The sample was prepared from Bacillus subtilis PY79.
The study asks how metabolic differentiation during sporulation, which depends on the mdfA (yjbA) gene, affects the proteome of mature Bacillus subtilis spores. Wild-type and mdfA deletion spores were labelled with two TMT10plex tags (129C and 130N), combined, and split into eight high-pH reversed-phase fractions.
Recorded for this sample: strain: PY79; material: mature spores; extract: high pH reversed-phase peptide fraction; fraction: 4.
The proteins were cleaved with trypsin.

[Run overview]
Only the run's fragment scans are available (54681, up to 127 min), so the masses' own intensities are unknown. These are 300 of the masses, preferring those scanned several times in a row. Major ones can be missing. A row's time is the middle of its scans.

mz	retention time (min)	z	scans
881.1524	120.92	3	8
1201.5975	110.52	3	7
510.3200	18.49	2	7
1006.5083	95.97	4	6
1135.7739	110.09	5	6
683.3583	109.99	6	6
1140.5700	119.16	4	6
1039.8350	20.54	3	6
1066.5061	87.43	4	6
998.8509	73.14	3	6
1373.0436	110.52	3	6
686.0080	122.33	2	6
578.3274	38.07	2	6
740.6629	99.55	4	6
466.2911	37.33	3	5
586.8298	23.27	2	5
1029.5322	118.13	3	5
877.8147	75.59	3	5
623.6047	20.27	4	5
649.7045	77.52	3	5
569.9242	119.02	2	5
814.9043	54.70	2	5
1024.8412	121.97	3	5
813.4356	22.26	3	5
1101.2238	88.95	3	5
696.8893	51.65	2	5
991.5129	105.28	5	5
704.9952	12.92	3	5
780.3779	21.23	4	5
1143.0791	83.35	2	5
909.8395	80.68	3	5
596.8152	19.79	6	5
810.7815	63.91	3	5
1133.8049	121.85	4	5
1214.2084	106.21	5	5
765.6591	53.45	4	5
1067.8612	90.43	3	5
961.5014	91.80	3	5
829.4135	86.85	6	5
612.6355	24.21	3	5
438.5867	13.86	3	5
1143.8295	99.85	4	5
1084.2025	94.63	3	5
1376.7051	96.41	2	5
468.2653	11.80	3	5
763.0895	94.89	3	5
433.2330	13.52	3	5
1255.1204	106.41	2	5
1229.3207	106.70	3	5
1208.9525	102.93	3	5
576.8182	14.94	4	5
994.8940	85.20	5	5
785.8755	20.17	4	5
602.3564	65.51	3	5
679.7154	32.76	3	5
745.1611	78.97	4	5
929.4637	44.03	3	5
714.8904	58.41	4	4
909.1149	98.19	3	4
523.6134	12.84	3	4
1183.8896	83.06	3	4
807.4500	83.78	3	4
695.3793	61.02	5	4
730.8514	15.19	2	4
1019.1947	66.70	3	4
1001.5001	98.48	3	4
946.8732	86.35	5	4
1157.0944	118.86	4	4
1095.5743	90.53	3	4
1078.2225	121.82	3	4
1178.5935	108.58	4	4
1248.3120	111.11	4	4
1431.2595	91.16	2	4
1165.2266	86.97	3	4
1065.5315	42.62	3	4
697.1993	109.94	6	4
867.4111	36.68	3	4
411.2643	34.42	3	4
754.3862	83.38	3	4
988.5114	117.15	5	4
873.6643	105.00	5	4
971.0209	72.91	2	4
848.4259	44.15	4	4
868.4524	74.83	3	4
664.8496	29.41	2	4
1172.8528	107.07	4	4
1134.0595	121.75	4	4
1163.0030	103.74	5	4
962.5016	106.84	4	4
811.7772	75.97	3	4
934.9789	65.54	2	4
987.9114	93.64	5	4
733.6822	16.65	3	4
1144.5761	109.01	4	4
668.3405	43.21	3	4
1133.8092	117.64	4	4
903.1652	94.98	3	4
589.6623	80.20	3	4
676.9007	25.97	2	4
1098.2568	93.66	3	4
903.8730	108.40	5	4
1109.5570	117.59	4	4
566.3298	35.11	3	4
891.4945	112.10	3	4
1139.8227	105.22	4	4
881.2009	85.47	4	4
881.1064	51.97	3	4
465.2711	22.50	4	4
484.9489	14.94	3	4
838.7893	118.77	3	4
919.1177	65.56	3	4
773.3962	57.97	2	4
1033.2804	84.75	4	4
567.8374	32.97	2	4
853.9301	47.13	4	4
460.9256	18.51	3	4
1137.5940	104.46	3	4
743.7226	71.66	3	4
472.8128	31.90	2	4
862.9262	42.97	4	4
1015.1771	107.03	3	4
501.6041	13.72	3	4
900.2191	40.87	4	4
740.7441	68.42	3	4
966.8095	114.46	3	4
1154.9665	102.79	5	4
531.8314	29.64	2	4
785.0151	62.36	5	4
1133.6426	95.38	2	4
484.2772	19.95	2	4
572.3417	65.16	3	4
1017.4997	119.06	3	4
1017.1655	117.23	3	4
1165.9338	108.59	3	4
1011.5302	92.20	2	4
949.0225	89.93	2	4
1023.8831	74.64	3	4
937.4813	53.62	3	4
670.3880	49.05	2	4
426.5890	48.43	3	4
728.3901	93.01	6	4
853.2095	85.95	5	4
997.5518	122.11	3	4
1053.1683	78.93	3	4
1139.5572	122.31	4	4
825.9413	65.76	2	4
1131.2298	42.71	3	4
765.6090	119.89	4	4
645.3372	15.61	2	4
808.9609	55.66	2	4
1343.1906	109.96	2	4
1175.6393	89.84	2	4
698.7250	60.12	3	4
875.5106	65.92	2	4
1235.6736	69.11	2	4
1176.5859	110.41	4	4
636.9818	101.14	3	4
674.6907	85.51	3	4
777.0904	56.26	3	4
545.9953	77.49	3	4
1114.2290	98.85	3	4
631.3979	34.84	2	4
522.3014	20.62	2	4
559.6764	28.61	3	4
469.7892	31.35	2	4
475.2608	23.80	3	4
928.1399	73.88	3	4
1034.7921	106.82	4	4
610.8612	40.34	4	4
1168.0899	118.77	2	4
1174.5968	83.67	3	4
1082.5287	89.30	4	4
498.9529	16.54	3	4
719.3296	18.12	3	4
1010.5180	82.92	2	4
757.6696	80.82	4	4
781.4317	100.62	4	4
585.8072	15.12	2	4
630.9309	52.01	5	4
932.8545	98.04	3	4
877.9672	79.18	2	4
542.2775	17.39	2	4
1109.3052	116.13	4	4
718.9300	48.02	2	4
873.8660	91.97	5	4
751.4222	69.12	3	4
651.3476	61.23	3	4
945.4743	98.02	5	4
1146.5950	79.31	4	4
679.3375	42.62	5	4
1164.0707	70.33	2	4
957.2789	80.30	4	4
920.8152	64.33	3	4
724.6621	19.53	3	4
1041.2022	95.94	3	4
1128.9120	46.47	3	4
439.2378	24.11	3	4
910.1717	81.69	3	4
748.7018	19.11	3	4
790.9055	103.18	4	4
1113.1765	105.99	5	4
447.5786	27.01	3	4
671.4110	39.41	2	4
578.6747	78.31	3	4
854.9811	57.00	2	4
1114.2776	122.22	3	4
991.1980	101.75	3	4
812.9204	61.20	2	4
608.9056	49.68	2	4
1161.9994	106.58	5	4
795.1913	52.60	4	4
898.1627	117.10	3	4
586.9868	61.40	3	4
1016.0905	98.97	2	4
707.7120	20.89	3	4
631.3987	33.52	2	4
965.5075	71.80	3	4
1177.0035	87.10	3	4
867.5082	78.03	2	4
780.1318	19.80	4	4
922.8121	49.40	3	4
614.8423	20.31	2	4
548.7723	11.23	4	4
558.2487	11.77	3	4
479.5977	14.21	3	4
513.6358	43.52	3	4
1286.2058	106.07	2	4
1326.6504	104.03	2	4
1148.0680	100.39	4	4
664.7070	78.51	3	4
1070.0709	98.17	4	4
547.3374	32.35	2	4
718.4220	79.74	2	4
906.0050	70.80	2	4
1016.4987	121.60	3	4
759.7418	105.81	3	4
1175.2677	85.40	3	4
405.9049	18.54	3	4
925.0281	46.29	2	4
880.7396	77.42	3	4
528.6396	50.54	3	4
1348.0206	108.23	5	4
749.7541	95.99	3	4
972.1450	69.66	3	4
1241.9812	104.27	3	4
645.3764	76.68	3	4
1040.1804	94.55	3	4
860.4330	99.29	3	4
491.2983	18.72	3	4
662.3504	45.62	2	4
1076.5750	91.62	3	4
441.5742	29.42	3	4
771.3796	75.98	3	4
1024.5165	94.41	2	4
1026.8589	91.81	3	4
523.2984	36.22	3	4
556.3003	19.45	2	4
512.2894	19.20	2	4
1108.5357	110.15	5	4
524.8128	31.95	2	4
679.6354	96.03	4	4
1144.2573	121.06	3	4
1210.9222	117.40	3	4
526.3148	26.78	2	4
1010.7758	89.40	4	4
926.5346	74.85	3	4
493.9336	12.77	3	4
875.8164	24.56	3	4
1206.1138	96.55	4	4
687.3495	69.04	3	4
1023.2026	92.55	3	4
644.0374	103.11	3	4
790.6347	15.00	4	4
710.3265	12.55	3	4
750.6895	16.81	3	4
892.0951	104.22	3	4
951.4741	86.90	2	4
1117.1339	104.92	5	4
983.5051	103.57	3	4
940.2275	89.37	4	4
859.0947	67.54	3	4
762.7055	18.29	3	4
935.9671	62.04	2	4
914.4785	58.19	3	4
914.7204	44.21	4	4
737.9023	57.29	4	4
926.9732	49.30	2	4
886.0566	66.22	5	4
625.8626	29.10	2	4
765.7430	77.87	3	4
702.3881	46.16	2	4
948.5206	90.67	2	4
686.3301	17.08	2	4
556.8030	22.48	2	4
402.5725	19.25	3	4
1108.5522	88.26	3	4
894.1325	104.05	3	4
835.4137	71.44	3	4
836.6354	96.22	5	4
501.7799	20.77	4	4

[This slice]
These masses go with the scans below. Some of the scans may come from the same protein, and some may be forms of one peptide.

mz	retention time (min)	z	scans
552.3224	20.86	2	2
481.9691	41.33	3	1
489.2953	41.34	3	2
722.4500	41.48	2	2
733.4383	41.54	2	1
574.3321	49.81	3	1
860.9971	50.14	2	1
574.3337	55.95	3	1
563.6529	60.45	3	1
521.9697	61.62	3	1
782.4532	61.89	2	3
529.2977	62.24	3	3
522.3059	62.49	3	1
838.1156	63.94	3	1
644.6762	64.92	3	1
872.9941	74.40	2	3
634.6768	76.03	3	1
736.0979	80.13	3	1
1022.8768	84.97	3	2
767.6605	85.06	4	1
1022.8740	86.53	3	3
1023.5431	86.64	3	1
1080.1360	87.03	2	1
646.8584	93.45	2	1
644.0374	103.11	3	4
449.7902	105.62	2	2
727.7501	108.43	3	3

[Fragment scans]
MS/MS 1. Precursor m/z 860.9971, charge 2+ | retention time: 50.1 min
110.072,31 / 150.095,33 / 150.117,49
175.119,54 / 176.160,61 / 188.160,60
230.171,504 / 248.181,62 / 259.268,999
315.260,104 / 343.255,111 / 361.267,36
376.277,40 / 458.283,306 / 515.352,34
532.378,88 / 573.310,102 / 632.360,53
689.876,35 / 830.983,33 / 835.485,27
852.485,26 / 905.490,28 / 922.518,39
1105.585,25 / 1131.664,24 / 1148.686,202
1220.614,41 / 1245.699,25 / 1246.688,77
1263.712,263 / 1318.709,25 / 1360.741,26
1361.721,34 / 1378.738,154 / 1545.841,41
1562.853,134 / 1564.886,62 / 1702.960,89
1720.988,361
Fragment ions: y(1) +R = 175.119, y(2) +K[TMT6plex] = 532.378, y(5) +SSE = 835.485, y(6) +S = 922.518, y(8) +LL = 1148.686, y(9) +D = 1263.712, y(9)^2 = 632.360, y(10) +N[Deamidated] = 1378.738, y(10)^2 = 689.876, b(1) +[TMT6plex]-I = 343.255, b(2) +N[Deamidated] = 458.283, b(3) +D = 573.310, y(2)-NH3 = 515.352, y(6)-NH3 = 905.490, y(8)-NH3 = 1131.664, y(9)-H2O = 1245.699, y(9)-NH3 = 1246.688, y(10)-H2O = 1360.741, y(10)-NH3 = 1361.721, a(1) = 315.260, p-NH3^2 = 852.485, p = 1720.988, whole tag = 230.171
Proposed peptide: [TMT6plex]-IN[Deamidated]DLLSSSEK[TMT6plex]R
ID confidence: 99%
Source protein: Spore coat protein SA (cotSA, P46915)

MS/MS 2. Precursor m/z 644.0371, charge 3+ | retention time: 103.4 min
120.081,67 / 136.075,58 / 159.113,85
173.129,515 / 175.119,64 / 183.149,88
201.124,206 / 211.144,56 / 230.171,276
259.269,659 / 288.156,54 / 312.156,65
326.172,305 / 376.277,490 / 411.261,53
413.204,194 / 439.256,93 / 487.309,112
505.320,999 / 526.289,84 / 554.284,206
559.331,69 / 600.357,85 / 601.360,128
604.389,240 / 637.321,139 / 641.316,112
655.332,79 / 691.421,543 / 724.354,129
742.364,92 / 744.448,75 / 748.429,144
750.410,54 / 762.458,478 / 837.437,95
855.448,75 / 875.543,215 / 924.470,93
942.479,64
Fragment ions: y(1) +K[TMT6plex] = 376.277, y(2) +E = 505.320, y(3) +V = 604.389, y(4) +S = 691.421, y(5) +A = 762.458, y(6) +I = 875.543, b(2) +TV = 201.124, b(3) +S = 288.156, b(9) = 942.479, y(2)-H2O = 487.309, y(5)-H2O = 744.448, b(9)-H2O = 924.470, a(2) = 173.129, int(PL-CO) = 183.149, int(PL) = 211.144, int(PLD) = 326.172, int(SPLD) = 413.204, int(PLDI) = 439.256, int(PLDID) = 554.284, int(PLDIDT) = 655.332, whole tag = 230.171
Proposed peptide: TVSPLDIDTIIASVEK[TMT6plex]
ID confidence: 99%
Source protein: Pyruvate dehydrogenase E1 component subunit beta (pdhB, P21882)

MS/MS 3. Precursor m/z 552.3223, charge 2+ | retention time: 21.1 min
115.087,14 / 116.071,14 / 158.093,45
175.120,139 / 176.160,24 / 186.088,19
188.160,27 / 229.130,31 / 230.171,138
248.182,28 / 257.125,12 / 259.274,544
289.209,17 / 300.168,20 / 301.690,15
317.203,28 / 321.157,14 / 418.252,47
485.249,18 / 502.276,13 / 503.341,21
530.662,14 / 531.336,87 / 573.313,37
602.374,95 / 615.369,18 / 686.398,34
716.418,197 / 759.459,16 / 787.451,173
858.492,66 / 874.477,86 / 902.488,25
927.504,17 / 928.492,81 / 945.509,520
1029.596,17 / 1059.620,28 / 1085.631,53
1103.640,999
Fragment ions: y(1) +R = 175.120, y(5) = 502.276, y(6) +A = 573.313, y(7) +I = 686.398, b(1) +[TMT6plex]-S = 317.203, b(2) +T = 418.252, b(3) +I = 531.336, b(4) +A = 602.374, b(5) +N = 716.418, b(6) +A = 787.451, b(7) +A = 858.492, y(1)-NH3 = 158.093, y(2)-NH3 = 229.130, y(3)-NH3 = 300.168, y(5)-NH3 = 485.249, a(1) = 289.209, a(3) = 503.341, a(6) = 759.459, p = 1103.640, int(ANA) = 257.125, whole tag = 230.171
Proposed peptide: [TMT6plex]-STIANAAAR
ID confidence: 99%
Source protein: Probable adenylyl-sulfate kinase (cysC, O34577)

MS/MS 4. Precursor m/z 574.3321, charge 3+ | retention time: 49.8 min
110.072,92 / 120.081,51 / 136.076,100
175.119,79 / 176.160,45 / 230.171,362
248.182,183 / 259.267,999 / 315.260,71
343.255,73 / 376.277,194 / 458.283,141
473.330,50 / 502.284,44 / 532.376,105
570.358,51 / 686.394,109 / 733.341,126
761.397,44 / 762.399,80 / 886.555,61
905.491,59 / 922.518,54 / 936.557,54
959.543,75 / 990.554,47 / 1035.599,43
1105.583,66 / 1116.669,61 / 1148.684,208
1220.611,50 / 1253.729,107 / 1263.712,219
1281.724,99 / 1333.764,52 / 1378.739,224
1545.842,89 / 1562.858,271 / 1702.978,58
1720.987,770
The same neutral mass as scan 1, in a different charge state and at about the same time. The peaks in common include scan 1's b(1), b(2), y(1), y(2), y(6), y(8), y(9) and y(10).
Fragment ions: y(1) +R = 175.119, y(2) +K[TMT6plex] = 532.376, y(6) = 922.518, y(7) +L = 1035.599, y(8) +L = 1148.684, y(9) +D = 1263.712, y(10) +N[Deamidated] = 1378.739, b(1) +[TMT6plex]-I = 343.255, b(2) +N[Deamidated] = 458.283, b(4) +DL = 686.394, y(6)-NH3 = 905.491, a(1) = 315.260, p = 1720.987, whole tag = 230.171
Proposed peptide: [TMT6plex]-IN[Deamidated]DLLSSSEK[TMT6plex]R
ID confidence: 99%
Source protein: Spore coat protein SA (cotSA, P46915)

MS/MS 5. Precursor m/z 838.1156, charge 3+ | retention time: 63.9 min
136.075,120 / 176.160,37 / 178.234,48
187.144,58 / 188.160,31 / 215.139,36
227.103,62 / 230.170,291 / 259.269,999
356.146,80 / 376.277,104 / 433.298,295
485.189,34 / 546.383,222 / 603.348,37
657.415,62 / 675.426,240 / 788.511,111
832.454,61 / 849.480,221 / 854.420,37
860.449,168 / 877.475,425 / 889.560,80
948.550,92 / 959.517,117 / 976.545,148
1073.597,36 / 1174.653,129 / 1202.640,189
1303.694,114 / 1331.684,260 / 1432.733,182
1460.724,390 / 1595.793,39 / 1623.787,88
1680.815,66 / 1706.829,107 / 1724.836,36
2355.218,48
Fragment ions: y(1) +K[TMT6plex] = 376.277, y(2) +G = 433.298, y(3) +L = 546.383, y(4) +E = 675.426, y(5) +I = 788.511, y(6) +T = 889.560, b(5) = 877.475, b(6) +V = 976.545, b(7) +P = 1073.597, b(8) +E = 1202.640, b(9) +E = 1331.684, b(10) +E = 1460.724, b(11) +Y = 1623.787, b(12) +T = 1724.836, y(4)-H2O = 657.415, b(3)-NH3 = 603.348, b(5)-NH3 = 860.449, b(6)-NH3 = 959.517, b(12)-H2O = 1706.829, a(5) = 849.480, a(6) = 948.550, a(8) = 1174.653, a(9) = 1303.694, a(10) = 1432.733, a(11) = 1595.793, int(TI-CO) = 187.144, int(TI) = 215.139, int(PE) = 227.103, int(PEE) = 356.146, int(PEEE) = 485.189, imm Y = 136.075, whole tag = 230.170
Proposed peptide: [TMT6plex]-SFRQEVPEEEYTIELGK[TMT6plex]
ID confidence: 99%
Source protein: Pyruvate dehydrogenase E1 component subunit beta (pdhB, P21882)

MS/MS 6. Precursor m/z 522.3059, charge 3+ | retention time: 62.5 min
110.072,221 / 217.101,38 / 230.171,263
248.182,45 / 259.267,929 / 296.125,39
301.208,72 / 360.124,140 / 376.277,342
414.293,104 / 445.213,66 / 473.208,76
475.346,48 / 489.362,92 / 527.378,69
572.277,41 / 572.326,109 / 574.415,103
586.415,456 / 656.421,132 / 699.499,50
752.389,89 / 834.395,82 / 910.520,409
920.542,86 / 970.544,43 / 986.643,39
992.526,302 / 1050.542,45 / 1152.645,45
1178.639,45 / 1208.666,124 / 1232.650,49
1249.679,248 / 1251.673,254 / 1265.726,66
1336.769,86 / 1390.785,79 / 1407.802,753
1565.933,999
Fragment ions: y(1) +K[TMT6plex] = 376.277, b(3) +[TMT6plex]-IND = 572.326, whole tag = 230.171
Proposed peptide: [TMT6plex]-INDLLSSSEK[TMT6plex] via the M+1 peak
ID confidence: 20%
Not ruled out: [TMT6plex]-ALLDDFERK[TMT6plex] (prob. 10%)
Source protein: Spore coat protein SA (cotSA, P46915), if the peptide is right

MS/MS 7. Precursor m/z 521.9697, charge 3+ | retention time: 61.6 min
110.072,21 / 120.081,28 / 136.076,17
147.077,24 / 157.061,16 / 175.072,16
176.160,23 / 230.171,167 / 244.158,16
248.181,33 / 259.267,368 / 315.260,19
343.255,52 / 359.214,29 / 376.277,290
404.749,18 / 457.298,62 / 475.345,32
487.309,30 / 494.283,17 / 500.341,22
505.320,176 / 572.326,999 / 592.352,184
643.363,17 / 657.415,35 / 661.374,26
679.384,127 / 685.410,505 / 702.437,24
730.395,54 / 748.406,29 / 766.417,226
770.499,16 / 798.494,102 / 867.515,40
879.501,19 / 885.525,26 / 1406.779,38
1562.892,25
Fragment ions: y(1) +K[TMT6plex] = 376.277, y(2) +E = 505.320, y(3) +S = 592.352, y(4) +S = 679.384, y(5) +S = 766.417, y(6) +L = 879.501, b(1) +[TMT6plex]-I = 343.255, b(2) +N = 457.298, b(3) +D = 572.326, b(4) +L = 685.410, b(5) +L = 798.494, b(6) +S = 885.525, y(2)-H2O = 487.309, y(2)-H2O^2 = 244.158, y(4)-H2O = 661.374, y(5)-H2O = 748.406, b(6)-H2O = 867.515, a(1) = 315.260, a(4) = 657.415, a(5) = 770.499, int(SS-CO) = 147.077, int(SS-H2O) = 157.061, int(SS) = 175.072, whole tag = 230.171
Proposed peptide: [TMT6plex]-INDLLSSSEK[TMT6plex]
ID confidence: 99%
Source protein: Spore coat protein SA (cotSA, P46915)

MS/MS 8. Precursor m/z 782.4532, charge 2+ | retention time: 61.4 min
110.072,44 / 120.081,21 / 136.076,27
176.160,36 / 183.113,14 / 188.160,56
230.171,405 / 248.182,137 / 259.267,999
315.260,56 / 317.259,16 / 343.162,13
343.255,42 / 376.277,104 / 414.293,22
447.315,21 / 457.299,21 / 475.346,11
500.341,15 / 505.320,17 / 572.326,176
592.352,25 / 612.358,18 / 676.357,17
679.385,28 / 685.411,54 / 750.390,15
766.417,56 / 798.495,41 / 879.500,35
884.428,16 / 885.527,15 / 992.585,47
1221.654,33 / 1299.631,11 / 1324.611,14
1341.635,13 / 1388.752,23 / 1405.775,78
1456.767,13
The same neutral mass as scan 7, in a different charge state and at about the same time. The peaks in common include scan 7's b(5), b(6), y(1), y(2), y(3), y(4), y(5) and y(6).
Fragment ions: y(1) +K[TMT6plex] = 376.277, y(2) +E = 505.320, y(3) +S = 592.352, y(4) +S = 679.385, y(5) +S = 766.417, y(6) +L = 879.500, y(7) +L = 992.585, y(9) +ND = 1221.654, b(1) +[TMT6plex]-I = 343.255, b(2) +N = 457.299, b(3) +D = 572.326, b(4) +L = 685.411, b(5) +L = 798.495, b(6) +S = 885.527, a(1) = 315.260, int(NDL) = 343.162, whole tag = 230.171
Proposed peptide: [TMT6plex]-INDLLSSSEK[TMT6plex]
ID confidence: 99%
Source protein: Spore coat protein SA (cotSA, P46915)

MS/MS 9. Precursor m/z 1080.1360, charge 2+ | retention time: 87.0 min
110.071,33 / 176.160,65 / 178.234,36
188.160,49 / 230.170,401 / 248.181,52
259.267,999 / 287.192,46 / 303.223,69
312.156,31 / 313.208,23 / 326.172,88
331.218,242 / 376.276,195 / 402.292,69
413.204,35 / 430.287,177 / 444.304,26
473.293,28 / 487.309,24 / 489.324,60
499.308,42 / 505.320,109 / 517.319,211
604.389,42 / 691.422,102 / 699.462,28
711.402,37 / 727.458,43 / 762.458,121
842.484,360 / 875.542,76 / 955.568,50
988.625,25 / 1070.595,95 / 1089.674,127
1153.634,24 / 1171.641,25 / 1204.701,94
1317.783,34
Relative to scan 2, the neutral mass is about 229.17 Da heavier. Recurring here: that scan's y(1), y(2), y(3), y(4), y(5) and y(6). Moved by the same mass: that scan's b(2) to 430.287, b(3) to 517.319, b(9) to 1171.641.
Fragment ions: y(1) +K[TMT6plex] = 376.276, y(2) +E = 505.320, y(3) +V = 604.389, y(4) +S = 691.422, y(5) +A = 762.458, y(6) +I = 875.542, y(7) +I = 988.625, y(8) +T = 1089.674, y(9) +D = 1204.701, y(10) +I = 1317.783, b(1) +[TMT6plex]-T = 331.218, b(2) +V = 430.287, b(3) +S = 517.319, b(5) +PL = 727.458, b(6) +D = 842.484, b(7) +I = 955.568, b(8) +D = 1070.595, b(9) +T = 1171.641, y(2)-H2O = 487.309, b(3)-H2O = 499.308, b(9)-H2O = 1153.634, a(1) = 303.223, a(2) = 402.292, a(3) = 489.324, a(5) = 699.462, int(PLD) = 326.172, int(SPLD) = 413.204, whole tag = 230.170
Proposed peptide: [TMT6plex]-TVSPLDIDTIIASVEK[TMT6plex]
ID confidence: 99%
Source protein: Pyruvate dehydrogenase E1 component subunit beta (pdhB, P21882)

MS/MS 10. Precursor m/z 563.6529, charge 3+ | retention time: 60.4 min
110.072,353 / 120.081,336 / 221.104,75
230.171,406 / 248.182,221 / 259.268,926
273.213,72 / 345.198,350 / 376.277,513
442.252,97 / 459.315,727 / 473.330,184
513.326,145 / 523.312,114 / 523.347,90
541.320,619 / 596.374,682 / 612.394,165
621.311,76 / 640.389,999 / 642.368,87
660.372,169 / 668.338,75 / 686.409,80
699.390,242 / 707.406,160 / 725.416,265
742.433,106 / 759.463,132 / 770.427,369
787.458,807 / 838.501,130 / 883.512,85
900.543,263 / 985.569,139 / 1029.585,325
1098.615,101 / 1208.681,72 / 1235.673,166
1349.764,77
Fragment ions: y(1) +K[TMT6plex] = 376.277, y(2) +M[Oxidation] = 523.312, y(3) +H = 660.372, b(1) +[TMT6plex]-D = 345.198, b(2) +P = 442.252, b(3) +V = 541.320, b(4) +V = 640.389, b(5) +F = 787.458, b(6) +L = 900.543, b(7) +E = 1029.585, y(2)-CH4SO = 459.315, y(3)-CH4SO = 596.374, y(4)-CH4SO = 725.416, y(5)-CH4SO = 838.501, y(6)-CH4SO = 985.569, a(3) = 513.326, a(4) = 612.394, a(5) = 759.463, imm H = 110.072, imm F = 120.081, whole tag = 230.171
Proposed peptide: [TMT6plex]-DPVVFLEHM[Oxidation]K[TMT6plex]
ID confidence: 99%
Source protein: Pyruvate dehydrogenase E1 component subunit beta (pdhB, P21882)

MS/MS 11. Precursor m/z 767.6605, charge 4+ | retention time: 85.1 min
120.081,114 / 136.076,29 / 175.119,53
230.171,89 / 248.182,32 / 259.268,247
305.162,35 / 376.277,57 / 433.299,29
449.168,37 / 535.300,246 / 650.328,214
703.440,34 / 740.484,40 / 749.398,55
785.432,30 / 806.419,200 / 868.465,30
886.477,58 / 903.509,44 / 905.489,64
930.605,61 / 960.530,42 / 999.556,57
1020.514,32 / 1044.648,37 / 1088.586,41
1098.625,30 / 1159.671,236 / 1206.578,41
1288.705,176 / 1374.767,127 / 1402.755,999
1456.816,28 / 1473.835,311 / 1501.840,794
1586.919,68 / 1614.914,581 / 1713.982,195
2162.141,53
Fragment ions: y(1) +R = 175.119, y(5) = 535.300, y(6) +N[Deamidated] = 650.328, y(7) +V = 749.398, y(8) +G = 806.419, y(9) +V = 905.489, y(10) +D = 1020.514, y(12) +GE = 1206.578, b(4) = 930.605, b(5) +N = 1044.648, b(6) +D = 1159.671, b(8) +EN = 1402.755, b(9) +V = 1501.840, b(10) +L = 1614.914, b(11) +V = 1713.982, b(15) = 2162.141, y(2)-NH3 = 305.162, a(8) = 1374.767, a(9) = 1473.835, a(10) = 1586.919, int(FGED) = 449.168, imm F = 120.081, whole tag = 230.171
Proposed peptide: [TMT6plex]-TELK[TMT6plex]NDENVLVFGEDVGVN[Deamidated]GGVFR via the M+1 peak
ID confidence: 90%
Source protein: Pyruvate dehydrogenase E1 component subunit beta (pdhB, P21882)

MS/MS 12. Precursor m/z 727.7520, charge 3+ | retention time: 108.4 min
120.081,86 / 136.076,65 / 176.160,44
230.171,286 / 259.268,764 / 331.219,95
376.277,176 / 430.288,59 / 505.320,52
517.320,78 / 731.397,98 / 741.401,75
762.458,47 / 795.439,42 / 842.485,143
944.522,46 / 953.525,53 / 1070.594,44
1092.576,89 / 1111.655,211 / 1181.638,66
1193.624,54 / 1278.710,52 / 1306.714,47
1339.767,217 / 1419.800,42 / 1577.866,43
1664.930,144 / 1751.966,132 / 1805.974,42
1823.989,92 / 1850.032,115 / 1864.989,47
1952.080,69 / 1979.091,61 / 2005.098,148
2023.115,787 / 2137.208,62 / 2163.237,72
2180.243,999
Compared with scan 9, the neutral mass is about 21.98 Da heavier. The peaks in common include that scan's b(1), b(2), b(3), b(6), y(1), y(2) and y(5). Moved by the same mass: scan 9's b(8) to 1092.576, b(9) to 1193.624, y(10) to 1339.767.
Fragment ions: y(1) +K[TMT6plex] = 376.277, y(2) +E = 505.320, y(5) +ASV = 762.458, y(10) = 1339.767, y(13) +PLD = 1664.930, y(14) +S = 1751.966, b(1) +[TMT6plex]-T = 331.219, b(2) +V = 430.288, b(3) +S = 517.320, b(6) +PLD = 842.485, b(8) +ID[Cation:Na] = 1092.576, b(9) +T = 1193.624, b(10) +I = 1306.714, b(11) +I = 1419.800, b(13) +AS = 1577.866, b(15) +VE = 1805.974, a(10) = 1278.710, whole tag = 230.171
Proposed peptide: [TMT6plex]-TVSPLDIDTIIASVEK[TMT6plex] and a sodium ion in place of a proton (+21.982 Da), position not fixed by the fragments
ID confidence: 90%
Source protein: Pyruvate dehydrogenase E1 component subunit beta (pdhB, P21882)

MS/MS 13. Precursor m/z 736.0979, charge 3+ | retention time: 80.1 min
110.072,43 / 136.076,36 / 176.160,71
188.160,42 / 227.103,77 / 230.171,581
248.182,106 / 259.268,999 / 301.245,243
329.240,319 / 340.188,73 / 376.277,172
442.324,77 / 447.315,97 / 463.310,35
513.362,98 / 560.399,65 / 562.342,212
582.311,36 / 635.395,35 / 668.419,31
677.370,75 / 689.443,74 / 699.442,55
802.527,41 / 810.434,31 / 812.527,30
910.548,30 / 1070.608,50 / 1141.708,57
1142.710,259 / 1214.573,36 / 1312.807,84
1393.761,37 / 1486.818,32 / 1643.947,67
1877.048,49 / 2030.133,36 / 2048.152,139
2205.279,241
Fragment ions: -
Proposed peptide: no confident match

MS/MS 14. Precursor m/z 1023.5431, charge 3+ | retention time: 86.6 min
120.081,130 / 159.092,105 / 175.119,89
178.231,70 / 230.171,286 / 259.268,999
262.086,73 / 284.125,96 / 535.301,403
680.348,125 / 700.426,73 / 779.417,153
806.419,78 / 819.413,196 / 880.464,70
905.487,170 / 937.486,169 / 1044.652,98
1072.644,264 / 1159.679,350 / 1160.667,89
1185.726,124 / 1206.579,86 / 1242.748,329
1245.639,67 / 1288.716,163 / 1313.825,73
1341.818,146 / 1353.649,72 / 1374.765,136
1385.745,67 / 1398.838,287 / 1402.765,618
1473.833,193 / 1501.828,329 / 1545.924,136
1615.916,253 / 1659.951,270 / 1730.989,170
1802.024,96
Fragment ions: y(1) +R = 175.119, y(5) = 535.301, y(8) +GVN[Deamidated] = 806.419, y(9) +V = 905.487, y(12) +GED = 1206.579, y(13) +F = 1353.649, b(5) = 1044.652, b(6) +D = 1159.679, b(7) +E = 1288.716, b(8) +N = 1402.765, b(9) +V = 1501.828, b(8)-NH3 = 1385.745, a(8) = 1374.765, a(9) = 1473.833, int(LK[TMT6plex]ND) = 700.426, imm F = 120.081, whole tag = 230.171
Proposed peptide: [TMT6plex]-TELK[TMT6plex]NDENVLVFGEDVGVN[Deamidated]GGVFR via the M+2 peak
ID confidence: 80%
Source protein: Pyruvate dehydrogenase E1 component subunit beta (pdhB, P21882), if the peptide is right

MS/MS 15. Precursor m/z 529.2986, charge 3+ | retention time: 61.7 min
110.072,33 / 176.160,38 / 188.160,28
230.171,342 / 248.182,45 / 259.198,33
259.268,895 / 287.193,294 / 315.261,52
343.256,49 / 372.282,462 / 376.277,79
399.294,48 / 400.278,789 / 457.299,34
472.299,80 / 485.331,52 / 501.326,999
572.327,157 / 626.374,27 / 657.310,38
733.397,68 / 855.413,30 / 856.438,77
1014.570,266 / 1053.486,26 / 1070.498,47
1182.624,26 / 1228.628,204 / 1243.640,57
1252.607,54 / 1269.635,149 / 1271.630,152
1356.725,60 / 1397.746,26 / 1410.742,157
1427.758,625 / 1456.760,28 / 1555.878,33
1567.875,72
Fragment ions: -
Proposed peptide: not identified

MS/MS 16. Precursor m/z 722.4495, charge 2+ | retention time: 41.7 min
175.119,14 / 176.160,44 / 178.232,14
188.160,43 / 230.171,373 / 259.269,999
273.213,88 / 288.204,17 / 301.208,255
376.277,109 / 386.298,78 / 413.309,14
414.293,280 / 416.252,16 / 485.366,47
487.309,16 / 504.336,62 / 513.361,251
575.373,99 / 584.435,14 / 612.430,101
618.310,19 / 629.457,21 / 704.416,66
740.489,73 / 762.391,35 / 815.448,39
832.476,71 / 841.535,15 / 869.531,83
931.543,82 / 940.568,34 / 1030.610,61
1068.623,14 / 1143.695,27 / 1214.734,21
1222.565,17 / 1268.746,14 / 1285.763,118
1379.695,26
Fragment ions: y(1) +K[TMT6plex] = 376.277, y(2) +Q = 504.336, y(3) +A = 575.373, y(4) +E = 704.416, y(5) +Q = 832.476, y(6) +V = 931.543, y(7) +V = 1030.610, y(8) +I = 1143.695, b(1) +[TMT6plex]-A = 301.208, b(2) +I = 414.293, b(3) +V = 513.361, b(4) +V = 612.430, b(5) +Q = 740.489, b(6) +E = 869.531, b(7) +A = 940.568, b(8) +Q = 1068.623, y(2)-NH3 = 487.309, y(5)-NH3 = 815.448, a(1) = 273.213, a(2) = 386.298, a(3) = 485.366, a(4) = 584.435, a(6) = 841.535, whole tag = 230.171
Proposed peptide: [TMT6plex]-AIVVQEAQK[TMT6plex]
ID confidence: 99%
Source protein: Pyruvate dehydrogenase E1 component subunit beta (pdhB, P21882)

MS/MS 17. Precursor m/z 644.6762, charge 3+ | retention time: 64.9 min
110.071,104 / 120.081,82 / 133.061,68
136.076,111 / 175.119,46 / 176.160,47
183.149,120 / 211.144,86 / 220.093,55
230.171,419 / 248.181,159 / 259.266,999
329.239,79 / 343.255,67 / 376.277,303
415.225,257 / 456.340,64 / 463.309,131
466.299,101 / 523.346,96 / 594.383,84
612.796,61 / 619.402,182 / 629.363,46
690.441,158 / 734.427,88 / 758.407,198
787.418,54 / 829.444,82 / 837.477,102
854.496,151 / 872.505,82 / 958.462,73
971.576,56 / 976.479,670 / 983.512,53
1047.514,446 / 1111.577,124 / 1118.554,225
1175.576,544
Fragment ions: y(1) +N = 133.061, y(2) +S = 220.093, b(1) +[TMT6plex]-V = 329.239, b(2) +H = 466.299, b(3) +Y = 629.363, b(4) +E = 758.407, b(5) +A = 829.444, b(5)^2 = 415.225, b(6) +M[Oxidation] = 976.479, b(7) +A = 1047.514, b(8) +A = 1118.554, b(9) +G = 1175.576, b(6)-H2O = 958.462, b(7)-CH4SO = 983.512, b(9)-CH4SO = 1111.577, int(LP-CO) = 183.149, int(LP) = 211.144, imm H = 110.071, imm Y = 136.076, whole tag = 230.171
Proposed peptide: [TMT6plex]-VHYEAM[Oxidation]AAGLPIITSN
ID confidence: 99%
Source protein: Spore coat protein SA (cotSA, P46915)

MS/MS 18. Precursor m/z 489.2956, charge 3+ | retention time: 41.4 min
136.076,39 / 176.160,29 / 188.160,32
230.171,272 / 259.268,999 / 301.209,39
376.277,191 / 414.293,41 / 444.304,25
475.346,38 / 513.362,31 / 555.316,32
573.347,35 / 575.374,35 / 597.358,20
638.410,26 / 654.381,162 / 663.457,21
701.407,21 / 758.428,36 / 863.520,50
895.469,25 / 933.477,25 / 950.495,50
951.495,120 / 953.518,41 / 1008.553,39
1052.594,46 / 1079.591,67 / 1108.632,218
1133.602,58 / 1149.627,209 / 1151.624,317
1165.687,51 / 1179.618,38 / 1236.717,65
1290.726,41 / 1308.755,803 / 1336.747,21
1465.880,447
Fragment ions: y(1) +K[TMT6plex] = 376.277, y(3) +AQ = 575.374, y(6) +VQE[Cation:Na] = 953.518, y(7) +V = 1052.594, y(8) +I = 1165.687, b(1) +[TMT6plex]-A = 301.209, b(2) +I = 414.293, b(3) +V = 513.362, p = 1465.880, whole tag = 230.171
Proposed peptide: [TMT6plex]-AIVVQEAQK[TMT6plex] and a sodium ion in place of a proton (+21.982 Da), position not fixed by the fragments
ID confidence: 40%
Source protein: Pyruvate dehydrogenase E1 component subunit beta (pdhB, P21882), if the peptide is right

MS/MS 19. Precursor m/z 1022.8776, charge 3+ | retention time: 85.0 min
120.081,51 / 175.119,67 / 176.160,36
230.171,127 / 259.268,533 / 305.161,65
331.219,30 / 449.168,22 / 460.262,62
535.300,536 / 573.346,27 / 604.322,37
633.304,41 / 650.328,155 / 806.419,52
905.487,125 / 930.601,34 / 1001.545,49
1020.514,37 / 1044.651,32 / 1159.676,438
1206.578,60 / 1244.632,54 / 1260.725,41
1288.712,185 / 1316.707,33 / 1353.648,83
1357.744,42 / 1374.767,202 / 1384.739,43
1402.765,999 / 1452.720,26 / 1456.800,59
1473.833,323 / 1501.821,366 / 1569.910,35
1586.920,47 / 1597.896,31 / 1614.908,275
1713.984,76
Fragment ions: y(1) +R = 175.119, y(5) = 535.300, y(6) +N[Deamidated] = 650.328, y(8) +GV = 806.419, y(9) +V = 905.487, y(10) +D = 1020.514, y(12) +GE = 1206.578, y(13) +F = 1353.648, y(14) +V = 1452.720, b(1) +[TMT6plex]-T = 331.219, b(2) +E = 460.262, b(3) +L = 573.346, b(4) +K[TMT6plex] = 930.601, b(5) +N = 1044.651, b(6) +D = 1159.676, b(7) +E = 1288.712, b(8) +N = 1402.765, b(9) +V = 1501.821, b(10) +L = 1614.908, b(11) +V = 1713.984, y(2)-NH3 = 305.161, y(6)-NH3 = 633.304, b(8)-H2O = 1384.739, b(10)-NH3 = 1597.896, a(7) = 1260.725, a(8) = 1374.767, a(9) = 1473.833, a(10) = 1586.920, int(FGED) = 449.168, imm F = 120.081, whole tag = 230.171
Proposed peptide: [TMT6plex]-TELK[TMT6plex]NDENVLVFGEDVGVN[Deamidated]GGVFR
ID confidence: 99%
Source protein: Pyruvate dehydrogenase E1 component subunit beta (pdhB, P21882)

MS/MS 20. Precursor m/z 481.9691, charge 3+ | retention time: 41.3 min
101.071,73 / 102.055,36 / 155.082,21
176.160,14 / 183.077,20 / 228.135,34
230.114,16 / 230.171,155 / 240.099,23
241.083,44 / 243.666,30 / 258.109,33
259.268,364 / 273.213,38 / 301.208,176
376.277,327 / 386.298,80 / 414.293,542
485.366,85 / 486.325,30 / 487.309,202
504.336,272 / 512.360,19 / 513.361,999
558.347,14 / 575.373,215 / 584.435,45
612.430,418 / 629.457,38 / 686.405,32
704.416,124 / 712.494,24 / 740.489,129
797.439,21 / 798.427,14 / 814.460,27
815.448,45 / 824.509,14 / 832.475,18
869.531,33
Same neutral mass as scan 16, at another charge and at about the same time. The peaks in common include scan 16's b(4), b(5), b(6), y(1), y(2), y(3), y(4) and y(5).
Fragment ions: y(1) +K[TMT6plex] = 376.277, y(2) +Q = 504.336, y(3) +A = 575.373, y(4) +E = 704.416, y(5) +Q = 832.475, b(1) +[TMT6plex]-A = 301.208, b(2) +I = 414.293, b(3) +V = 513.361, b(4) +V = 612.430, b(5) +Q = 740.489, b(6) +E = 869.531, y(2)-H2O = 486.325, y(2)-NH3 = 487.309, y(3)-NH3 = 558.347, y(4)-H2O = 686.405, y(5)-H2O = 814.460, y(5)-NH3 = 815.448, a(1) = 273.213, a(2) = 386.298, a(3) = 485.366, a(4) = 584.435, a(5) = 712.494, int(VQ) = 228.135, int(QE-CO) = 230.114, int(QE-H2O) = 240.099, int(QE) = 258.109, imm Q = 101.071, imm E = 102.055, whole tag = 230.171
Proposed peptide: [TMT6plex]-AIVVQEAQK[TMT6plex]
ID confidence: 99%
Source protein: Pyruvate dehydrogenase E1 component subunit beta (pdhB, P21882)

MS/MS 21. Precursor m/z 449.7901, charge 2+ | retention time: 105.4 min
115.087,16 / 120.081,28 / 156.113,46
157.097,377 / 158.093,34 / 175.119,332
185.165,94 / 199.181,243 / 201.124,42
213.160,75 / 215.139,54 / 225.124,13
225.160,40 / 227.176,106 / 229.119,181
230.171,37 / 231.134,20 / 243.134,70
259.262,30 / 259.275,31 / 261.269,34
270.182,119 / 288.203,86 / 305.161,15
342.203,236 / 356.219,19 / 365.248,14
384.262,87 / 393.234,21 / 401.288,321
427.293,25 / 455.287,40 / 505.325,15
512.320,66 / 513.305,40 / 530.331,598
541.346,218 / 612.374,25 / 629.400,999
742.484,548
Fragment ions: -
Proposed peptide: not identified

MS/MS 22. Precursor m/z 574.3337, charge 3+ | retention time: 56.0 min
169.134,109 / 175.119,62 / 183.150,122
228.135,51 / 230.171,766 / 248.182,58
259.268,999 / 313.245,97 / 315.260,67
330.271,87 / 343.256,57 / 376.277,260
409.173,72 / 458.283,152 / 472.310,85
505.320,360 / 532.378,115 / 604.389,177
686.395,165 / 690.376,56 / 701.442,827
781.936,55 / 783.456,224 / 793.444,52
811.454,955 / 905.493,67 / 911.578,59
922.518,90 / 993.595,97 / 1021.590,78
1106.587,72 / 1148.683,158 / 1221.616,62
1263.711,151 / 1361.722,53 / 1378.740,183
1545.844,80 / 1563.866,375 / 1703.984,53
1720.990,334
Same neutral mass as scan 1, in a different charge state, but 6 min later. The peaks in common include that scan's b(1), b(2), y(1), y(2), y(6), y(8), y(9) and y(10).
Fragment ions: y(1) +R = 175.119, y(2) +K[TMT6plex] = 532.378, y(6) = 922.518, y(8) +LL = 1148.683, y(9) +D = 1263.711, y(10) +N[Deamidated] = 1378.740, b(1) +[TMT6plex]-I = 343.256, b(2) +N[Deamidated] = 458.283, b(4) +DL = 686.395, y(6)-NH3 = 905.493, y(10)-NH3 = 1361.722, a(1) = 315.260, p = 1720.990, whole tag = 230.171
Proposed peptide: [TMT6plex]-IN[Deamidated]DLLSSSEK[TMT6plex]R
ID confidence: 99%
Source protein: Spore coat protein SA (cotSA, P46915)

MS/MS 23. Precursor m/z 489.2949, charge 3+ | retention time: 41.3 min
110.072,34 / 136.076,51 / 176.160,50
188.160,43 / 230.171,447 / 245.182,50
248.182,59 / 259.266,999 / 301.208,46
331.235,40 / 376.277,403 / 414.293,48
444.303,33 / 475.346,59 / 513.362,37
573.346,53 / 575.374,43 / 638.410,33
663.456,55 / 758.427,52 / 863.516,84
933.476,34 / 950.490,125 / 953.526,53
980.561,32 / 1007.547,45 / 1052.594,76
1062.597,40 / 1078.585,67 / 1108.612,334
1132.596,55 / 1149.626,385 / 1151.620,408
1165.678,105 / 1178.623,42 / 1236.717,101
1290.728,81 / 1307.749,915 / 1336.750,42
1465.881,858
Fragment ions: y(1) +K[TMT6plex] = 376.277, y(3) +AQ = 575.374, y(6) +VQE[Cation:Na] = 953.526, y(7) +V = 1052.594, y(8) +I = 1165.678, b(1) +[TMT6plex]-A = 301.208, b(2) +I = 414.293, b(3) +V = 513.362, p = 1465.881, whole tag = 230.171
Proposed peptide: [TMT6plex]-AIVVQEAQK[TMT6plex] plus a sodium ion in place of a proton (+21.982 Da), site not determined
ID confidence: 40%
Source protein: Pyruvate dehydrogenase E1 component subunit beta (pdhB, P21882), if the peptide is right

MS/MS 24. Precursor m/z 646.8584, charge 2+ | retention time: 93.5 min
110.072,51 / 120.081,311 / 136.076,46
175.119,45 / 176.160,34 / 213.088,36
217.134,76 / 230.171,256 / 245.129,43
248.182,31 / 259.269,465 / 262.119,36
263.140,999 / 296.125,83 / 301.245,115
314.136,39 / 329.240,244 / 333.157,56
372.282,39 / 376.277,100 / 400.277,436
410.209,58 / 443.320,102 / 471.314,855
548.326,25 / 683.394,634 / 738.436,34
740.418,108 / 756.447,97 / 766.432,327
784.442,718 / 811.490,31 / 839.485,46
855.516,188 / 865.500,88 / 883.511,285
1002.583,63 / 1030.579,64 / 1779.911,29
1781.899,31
Fragment ions: y(2) +PF = 263.140, y(3) +F = 410.209, b(1) +[TMT6plex]-V = 329.240, b(2) +A = 400.277, b(3) +A = 471.314, b(5) +PD = 683.394, b(6) +T = 784.442, b(7) +V = 883.511, b(8) +F = 1030.579, y(2)-H2O = 245.129, b(6)-H2O = 766.432, b(7)-H2O = 865.500, a(1) = 301.245, a(2) = 372.282, a(3) = 443.320, a(6) = 756.447, a(7) = 855.516, a(8) = 1002.583, int(PD) = 213.088, int(PDT-H2O) = 296.125, int(PDT) = 314.136, imm F = 120.081, whole tag = 230.171
Proposed peptide: [TMT6plex]-VAAPDTVFPF
ID confidence: 99%
Source protein: Pyruvate dehydrogenase E1 component subunit beta (pdhB, P21882)

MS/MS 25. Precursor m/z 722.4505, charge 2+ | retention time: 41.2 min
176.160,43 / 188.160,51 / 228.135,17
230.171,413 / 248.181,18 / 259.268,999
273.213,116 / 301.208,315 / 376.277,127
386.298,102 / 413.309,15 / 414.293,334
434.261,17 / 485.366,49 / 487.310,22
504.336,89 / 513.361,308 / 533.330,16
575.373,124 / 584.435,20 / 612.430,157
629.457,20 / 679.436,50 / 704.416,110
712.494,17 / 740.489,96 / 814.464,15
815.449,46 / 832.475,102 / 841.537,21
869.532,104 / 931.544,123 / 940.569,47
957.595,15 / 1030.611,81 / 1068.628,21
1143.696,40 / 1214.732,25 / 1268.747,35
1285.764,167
The same neutral mass as scan 20, at another charge and at about the same time. Recurring here: that scan's b(4), b(5), b(6), y(1), y(2), y(3), y(4) and y(5).
Fragment ions: y(1) +K[TMT6plex] = 376.277, y(2) +Q = 504.336, y(3) +A = 575.373, y(4) +E = 704.416, y(5) +Q = 832.475, y(6) +V = 931.544, y(7) +V = 1030.611, y(8) +I = 1143.696, b(1) +[TMT6plex]-A = 301.208, b(2) +I = 414.293, b(3) +V = 513.361, b(4) +V = 612.430, b(5) +Q = 740.489, b(6) +E = 869.532, b(7) +A = 940.569, b(8) +Q = 1068.628, y(2)-NH3 = 487.310, y(5)-H2O = 814.464, y(5)-NH3 = 815.449, a(1) = 273.213, a(2) = 386.298, a(3) = 485.366, a(4) = 584.435, a(5) = 712.494, a(6) = 841.537, int(VQ) = 228.135, whole tag = 230.171
Proposed peptide: [TMT6plex]-AIVVQEAQK[TMT6plex]
ID confidence: 99%
Source protein: Pyruvate dehydrogenase E1 component subunit beta (pdhB, P21882)

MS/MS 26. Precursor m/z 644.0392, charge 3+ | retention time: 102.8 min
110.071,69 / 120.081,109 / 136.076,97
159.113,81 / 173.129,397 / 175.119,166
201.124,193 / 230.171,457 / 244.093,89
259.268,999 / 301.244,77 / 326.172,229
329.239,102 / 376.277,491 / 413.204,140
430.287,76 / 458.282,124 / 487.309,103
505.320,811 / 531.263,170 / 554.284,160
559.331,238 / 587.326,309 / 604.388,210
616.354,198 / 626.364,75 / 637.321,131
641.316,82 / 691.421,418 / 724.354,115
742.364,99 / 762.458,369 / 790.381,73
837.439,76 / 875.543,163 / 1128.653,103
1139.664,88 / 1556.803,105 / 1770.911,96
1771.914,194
Same precursor as scan 2. Shared peaks include scan 2's b(2), y(1), y(2), y(3), y(4), y(5) and y(6).
Fragment ions: y(1) +K[TMT6plex] = 376.277, y(2) +E = 505.320, y(3) +V = 604.388, y(4) +S = 691.421, y(5) +A = 762.458, y(6) +I = 875.543, b(2) +TV = 201.124, y(2)-H2O = 487.309, a(2) = 173.129, int(PLD) = 326.172, int(SPLD) = 413.204, int(PLDID) = 554.284, whole tag = 230.171
Proposed peptide: TVSPLDIDTIIASVEK[TMT6plex]
ID confidence: 90%
Source protein: Pyruvate dehydrogenase E1 component subunit beta (pdhB, P21882)

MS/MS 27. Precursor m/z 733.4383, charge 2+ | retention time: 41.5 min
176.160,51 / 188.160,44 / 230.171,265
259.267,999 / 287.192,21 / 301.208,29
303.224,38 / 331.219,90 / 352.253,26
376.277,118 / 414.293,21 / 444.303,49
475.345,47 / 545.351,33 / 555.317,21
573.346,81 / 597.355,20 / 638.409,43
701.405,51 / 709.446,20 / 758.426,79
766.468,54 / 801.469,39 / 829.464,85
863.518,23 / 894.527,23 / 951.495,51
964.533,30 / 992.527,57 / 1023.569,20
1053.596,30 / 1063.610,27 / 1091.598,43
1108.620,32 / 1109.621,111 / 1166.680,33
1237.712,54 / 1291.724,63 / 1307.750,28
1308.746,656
Fragment ions: -
Proposed peptide: unassigned

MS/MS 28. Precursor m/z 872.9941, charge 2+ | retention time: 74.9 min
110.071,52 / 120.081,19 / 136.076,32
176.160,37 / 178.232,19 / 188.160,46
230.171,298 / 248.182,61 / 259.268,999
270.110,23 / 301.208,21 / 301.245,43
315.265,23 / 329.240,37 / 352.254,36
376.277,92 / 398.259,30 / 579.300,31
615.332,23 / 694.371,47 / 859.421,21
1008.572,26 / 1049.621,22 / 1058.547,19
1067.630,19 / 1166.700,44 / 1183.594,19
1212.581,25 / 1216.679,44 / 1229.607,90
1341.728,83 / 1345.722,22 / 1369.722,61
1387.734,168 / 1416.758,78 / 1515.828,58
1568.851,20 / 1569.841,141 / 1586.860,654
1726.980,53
Fragment ions: y(1) +K[TMT6plex] = 376.277, y(8) = 1216.679, y(9) +E = 1345.722, y(10) +A = 1416.758, b(1) +[TMT6plex]-V = 329.240, b(10) = 1369.722, a(1) = 301.245, a(10) = 1341.728, imm Y = 136.076, whole tag = 230.171
Proposed peptide: [TMT6plex]-VAENLLSVYEK[TMT6plex] plus a sodium ion in place of a proton (+21.982 Da), site not determined
ID confidence: 40%
Source protein: Spore coat protein SA (cotSA, P46915), if the peptide is right

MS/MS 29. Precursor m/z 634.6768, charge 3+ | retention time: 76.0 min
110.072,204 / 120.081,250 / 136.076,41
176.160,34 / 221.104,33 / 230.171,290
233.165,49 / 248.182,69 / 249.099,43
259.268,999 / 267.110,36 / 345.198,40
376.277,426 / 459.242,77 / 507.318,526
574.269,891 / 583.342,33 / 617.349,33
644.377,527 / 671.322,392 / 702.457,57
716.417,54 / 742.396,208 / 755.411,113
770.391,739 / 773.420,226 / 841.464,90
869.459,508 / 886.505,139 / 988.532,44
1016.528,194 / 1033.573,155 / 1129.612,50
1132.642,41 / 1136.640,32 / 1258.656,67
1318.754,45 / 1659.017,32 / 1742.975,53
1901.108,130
Fragment ions: y(1) +K[TMT6plex] = 376.277, y(2) +M = 507.318, y(3) +H = 644.377, y(4) +E = 773.420, y(5) +L = 886.505, y(6) +F = 1033.573, y(7) +V = 1132.642, b(1) +[TMT6plex]-D = 345.198, b(2) +N = 459.242, b(3) +D = 574.269, b(4) +P = 671.322, b(5) +V = 770.391, b(6) +V = 869.459, b(7) +F = 1016.528, b(8) +L = 1129.612, b(9) +E = 1258.656, y(4)-H2O = 755.411, a(5) = 742.396, a(6) = 841.464, a(7) = 988.532, int(EH-H2O) = 249.099, int(EH) = 267.110, imm H = 110.072, imm F = 120.081, whole tag = 230.171
Proposed peptide: [TMT6plex]-DNDPVVFLEHMK[TMT6plex]
ID confidence: 99%
Source protein: Pyruvate dehydrogenase E1 component subunit beta (pdhB, P21882)

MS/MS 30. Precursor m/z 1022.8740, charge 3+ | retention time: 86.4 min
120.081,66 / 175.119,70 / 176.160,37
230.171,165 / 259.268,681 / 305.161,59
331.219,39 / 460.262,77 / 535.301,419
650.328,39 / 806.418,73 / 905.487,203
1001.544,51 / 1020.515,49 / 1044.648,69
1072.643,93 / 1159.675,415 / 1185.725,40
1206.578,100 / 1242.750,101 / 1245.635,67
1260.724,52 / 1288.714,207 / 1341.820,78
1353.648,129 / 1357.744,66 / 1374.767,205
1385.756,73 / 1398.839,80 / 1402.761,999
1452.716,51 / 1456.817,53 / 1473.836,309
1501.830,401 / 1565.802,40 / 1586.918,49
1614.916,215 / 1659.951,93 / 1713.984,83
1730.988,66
The same precursor as scan 19. Recurring here: that scan's y(5), y(6), y(8), y(9), y(10), y(12), y(13) and y(14).
Fragment ions: y(1) +R = 175.119, y(5) = 535.301, y(6) +N[Deamidated] = 650.328, y(8) +GV = 806.418, y(9) +V = 905.487, y(10) +D = 1020.515, y(12) +GE = 1206.578, y(13) +F = 1353.648, y(14) +V = 1452.716, y(15) +L = 1565.802, b(1) +[TMT6plex]-T = 331.219, b(2) +E = 460.262, b(5) +LK[TMT6plex]N = 1044.648, b(6) +D = 1159.675, b(7) +E = 1288.714, b(8) +N = 1402.761, b(9) +V = 1501.830, b(10) +L = 1614.916, b(11) +V = 1713.984, y(2)-NH3 = 305.161, a(7) = 1260.724, a(8) = 1374.767, a(9) = 1473.836, a(10) = 1586.918, imm F = 120.081, whole tag = 230.171
Proposed peptide: [TMT6plex]-TELK[TMT6plex]NDENVLVFGEDVGVN[Deamidated]GGVFR
ID confidence: 99%
Source protein: Pyruvate dehydrogenase E1 component subunit beta (pdhB, P21882)

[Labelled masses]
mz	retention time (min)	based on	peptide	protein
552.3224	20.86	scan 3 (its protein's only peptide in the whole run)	[TMT6plex]-STIANAAAR	cysC (rests on one peptide)
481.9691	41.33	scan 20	[TMT6plex]-AIVVQEAQK[TMT6plex]	pdhB
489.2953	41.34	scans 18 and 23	[TMT6plex]-AIVVQEAQK[TMT6plex] and a sodium ion in place of a proton (+21.982 Da), position not fixed by the fragments (only a guess)	pdhB, if the peptide is right
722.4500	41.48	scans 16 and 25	[TMT6plex]-AIVVQEAQK[TMT6plex]	pdhB
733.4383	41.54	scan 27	not assigned	-
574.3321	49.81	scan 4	[TMT6plex]-IN[Deamidated]DLLSSSEK[TMT6plex]R	cotSA
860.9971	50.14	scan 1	[TMT6plex]-IN[Deamidated]DLLSSSEK[TMT6plex]R	cotSA
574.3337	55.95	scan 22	[TMT6plex]-IN[Deamidated]DLLSSSEK[TMT6plex]R	cotSA
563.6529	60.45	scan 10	[TMT6plex]-DPVVFLEHM[Oxidation]K[TMT6plex]	pdhB
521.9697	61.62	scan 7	[TMT6plex]-INDLLSSSEK[TMT6plex]	cotSA
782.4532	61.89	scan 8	[TMT6plex]-INDLLSSSEK[TMT6plex]	cotSA
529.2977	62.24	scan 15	not assigned	-
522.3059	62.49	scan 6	[TMT6plex]-INDLLSSSEK[TMT6plex] via the M+1 peak (only a guess)	cotSA, if the peptide is right
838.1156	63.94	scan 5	[TMT6plex]-SFRQEVPEEEYTIELGK[TMT6plex]	pdhB
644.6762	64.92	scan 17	[TMT6plex]-VHYEAM[Oxidation]AAGLPIITSN	cotSA
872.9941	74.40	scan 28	[TMT6plex]-VAENLLSVYEK[TMT6plex] plus a sodium ion in place of a proton (+21.982 Da), site not determined (only a guess)	cotSA, if the peptide is right
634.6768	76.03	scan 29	[TMT6plex]-DNDPVVFLEHMK[TMT6plex]	pdhB
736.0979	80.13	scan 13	not assigned	-
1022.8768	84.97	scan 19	[TMT6plex]-TELK[TMT6plex]NDENVLVFGEDVGVN[Deamidated]GGVFR	pdhB
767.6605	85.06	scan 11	[TMT6plex]-TELK[TMT6plex]NDENVLVFGEDVGVN[Deamidated]GGVFR via the M+1 peak	pdhB
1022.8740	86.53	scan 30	[TMT6plex]-TELK[TMT6plex]NDENVLVFGEDVGVN[Deamidated]GGVFR	pdhB
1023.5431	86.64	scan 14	[TMT6plex]-TELK[TMT6plex]NDENVLVFGEDVGVN[Deamidated]GGVFR via the M+2 peak (uncertain)	pdhB, if the peptide is right
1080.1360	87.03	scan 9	[TMT6plex]-TVSPLDIDTIIASVEK[TMT6plex]	pdhB
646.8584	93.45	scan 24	[TMT6plex]-VAAPDTVFPF	pdhB
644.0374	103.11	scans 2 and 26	TVSPLDIDTIIASVEK[TMT6plex]	pdhB
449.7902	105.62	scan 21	not assigned	-
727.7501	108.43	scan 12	[TMT6plex]-TVSPLDIDTIIASVEK[TMT6plex] plus a sodium ion in place of a proton (+21.982 Da), site not determined	pdhB

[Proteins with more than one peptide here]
- Scans 1, 4, 7, 8, 17 and 22: 3 peptides of Spore coat protein SA (cotSA, P46915). These scans cover residues 290-305 and 335-345 of its 377 residues. Scans 6 and 28 may belong here too.
- Scans 2, 5, 9, 10, 11, 12, 16, 19, 20, 24, 25, 26, 29 and 30: 7 peptides of Pyruvate dehydrogenase E1 component subunit beta (pdhB, P21882). These scans cover residues 16-39, 164-175, 179-195, 238-253, 257-265 and 292-301 of its 325 residues. Scans 14, 18 and 23 may belong here too.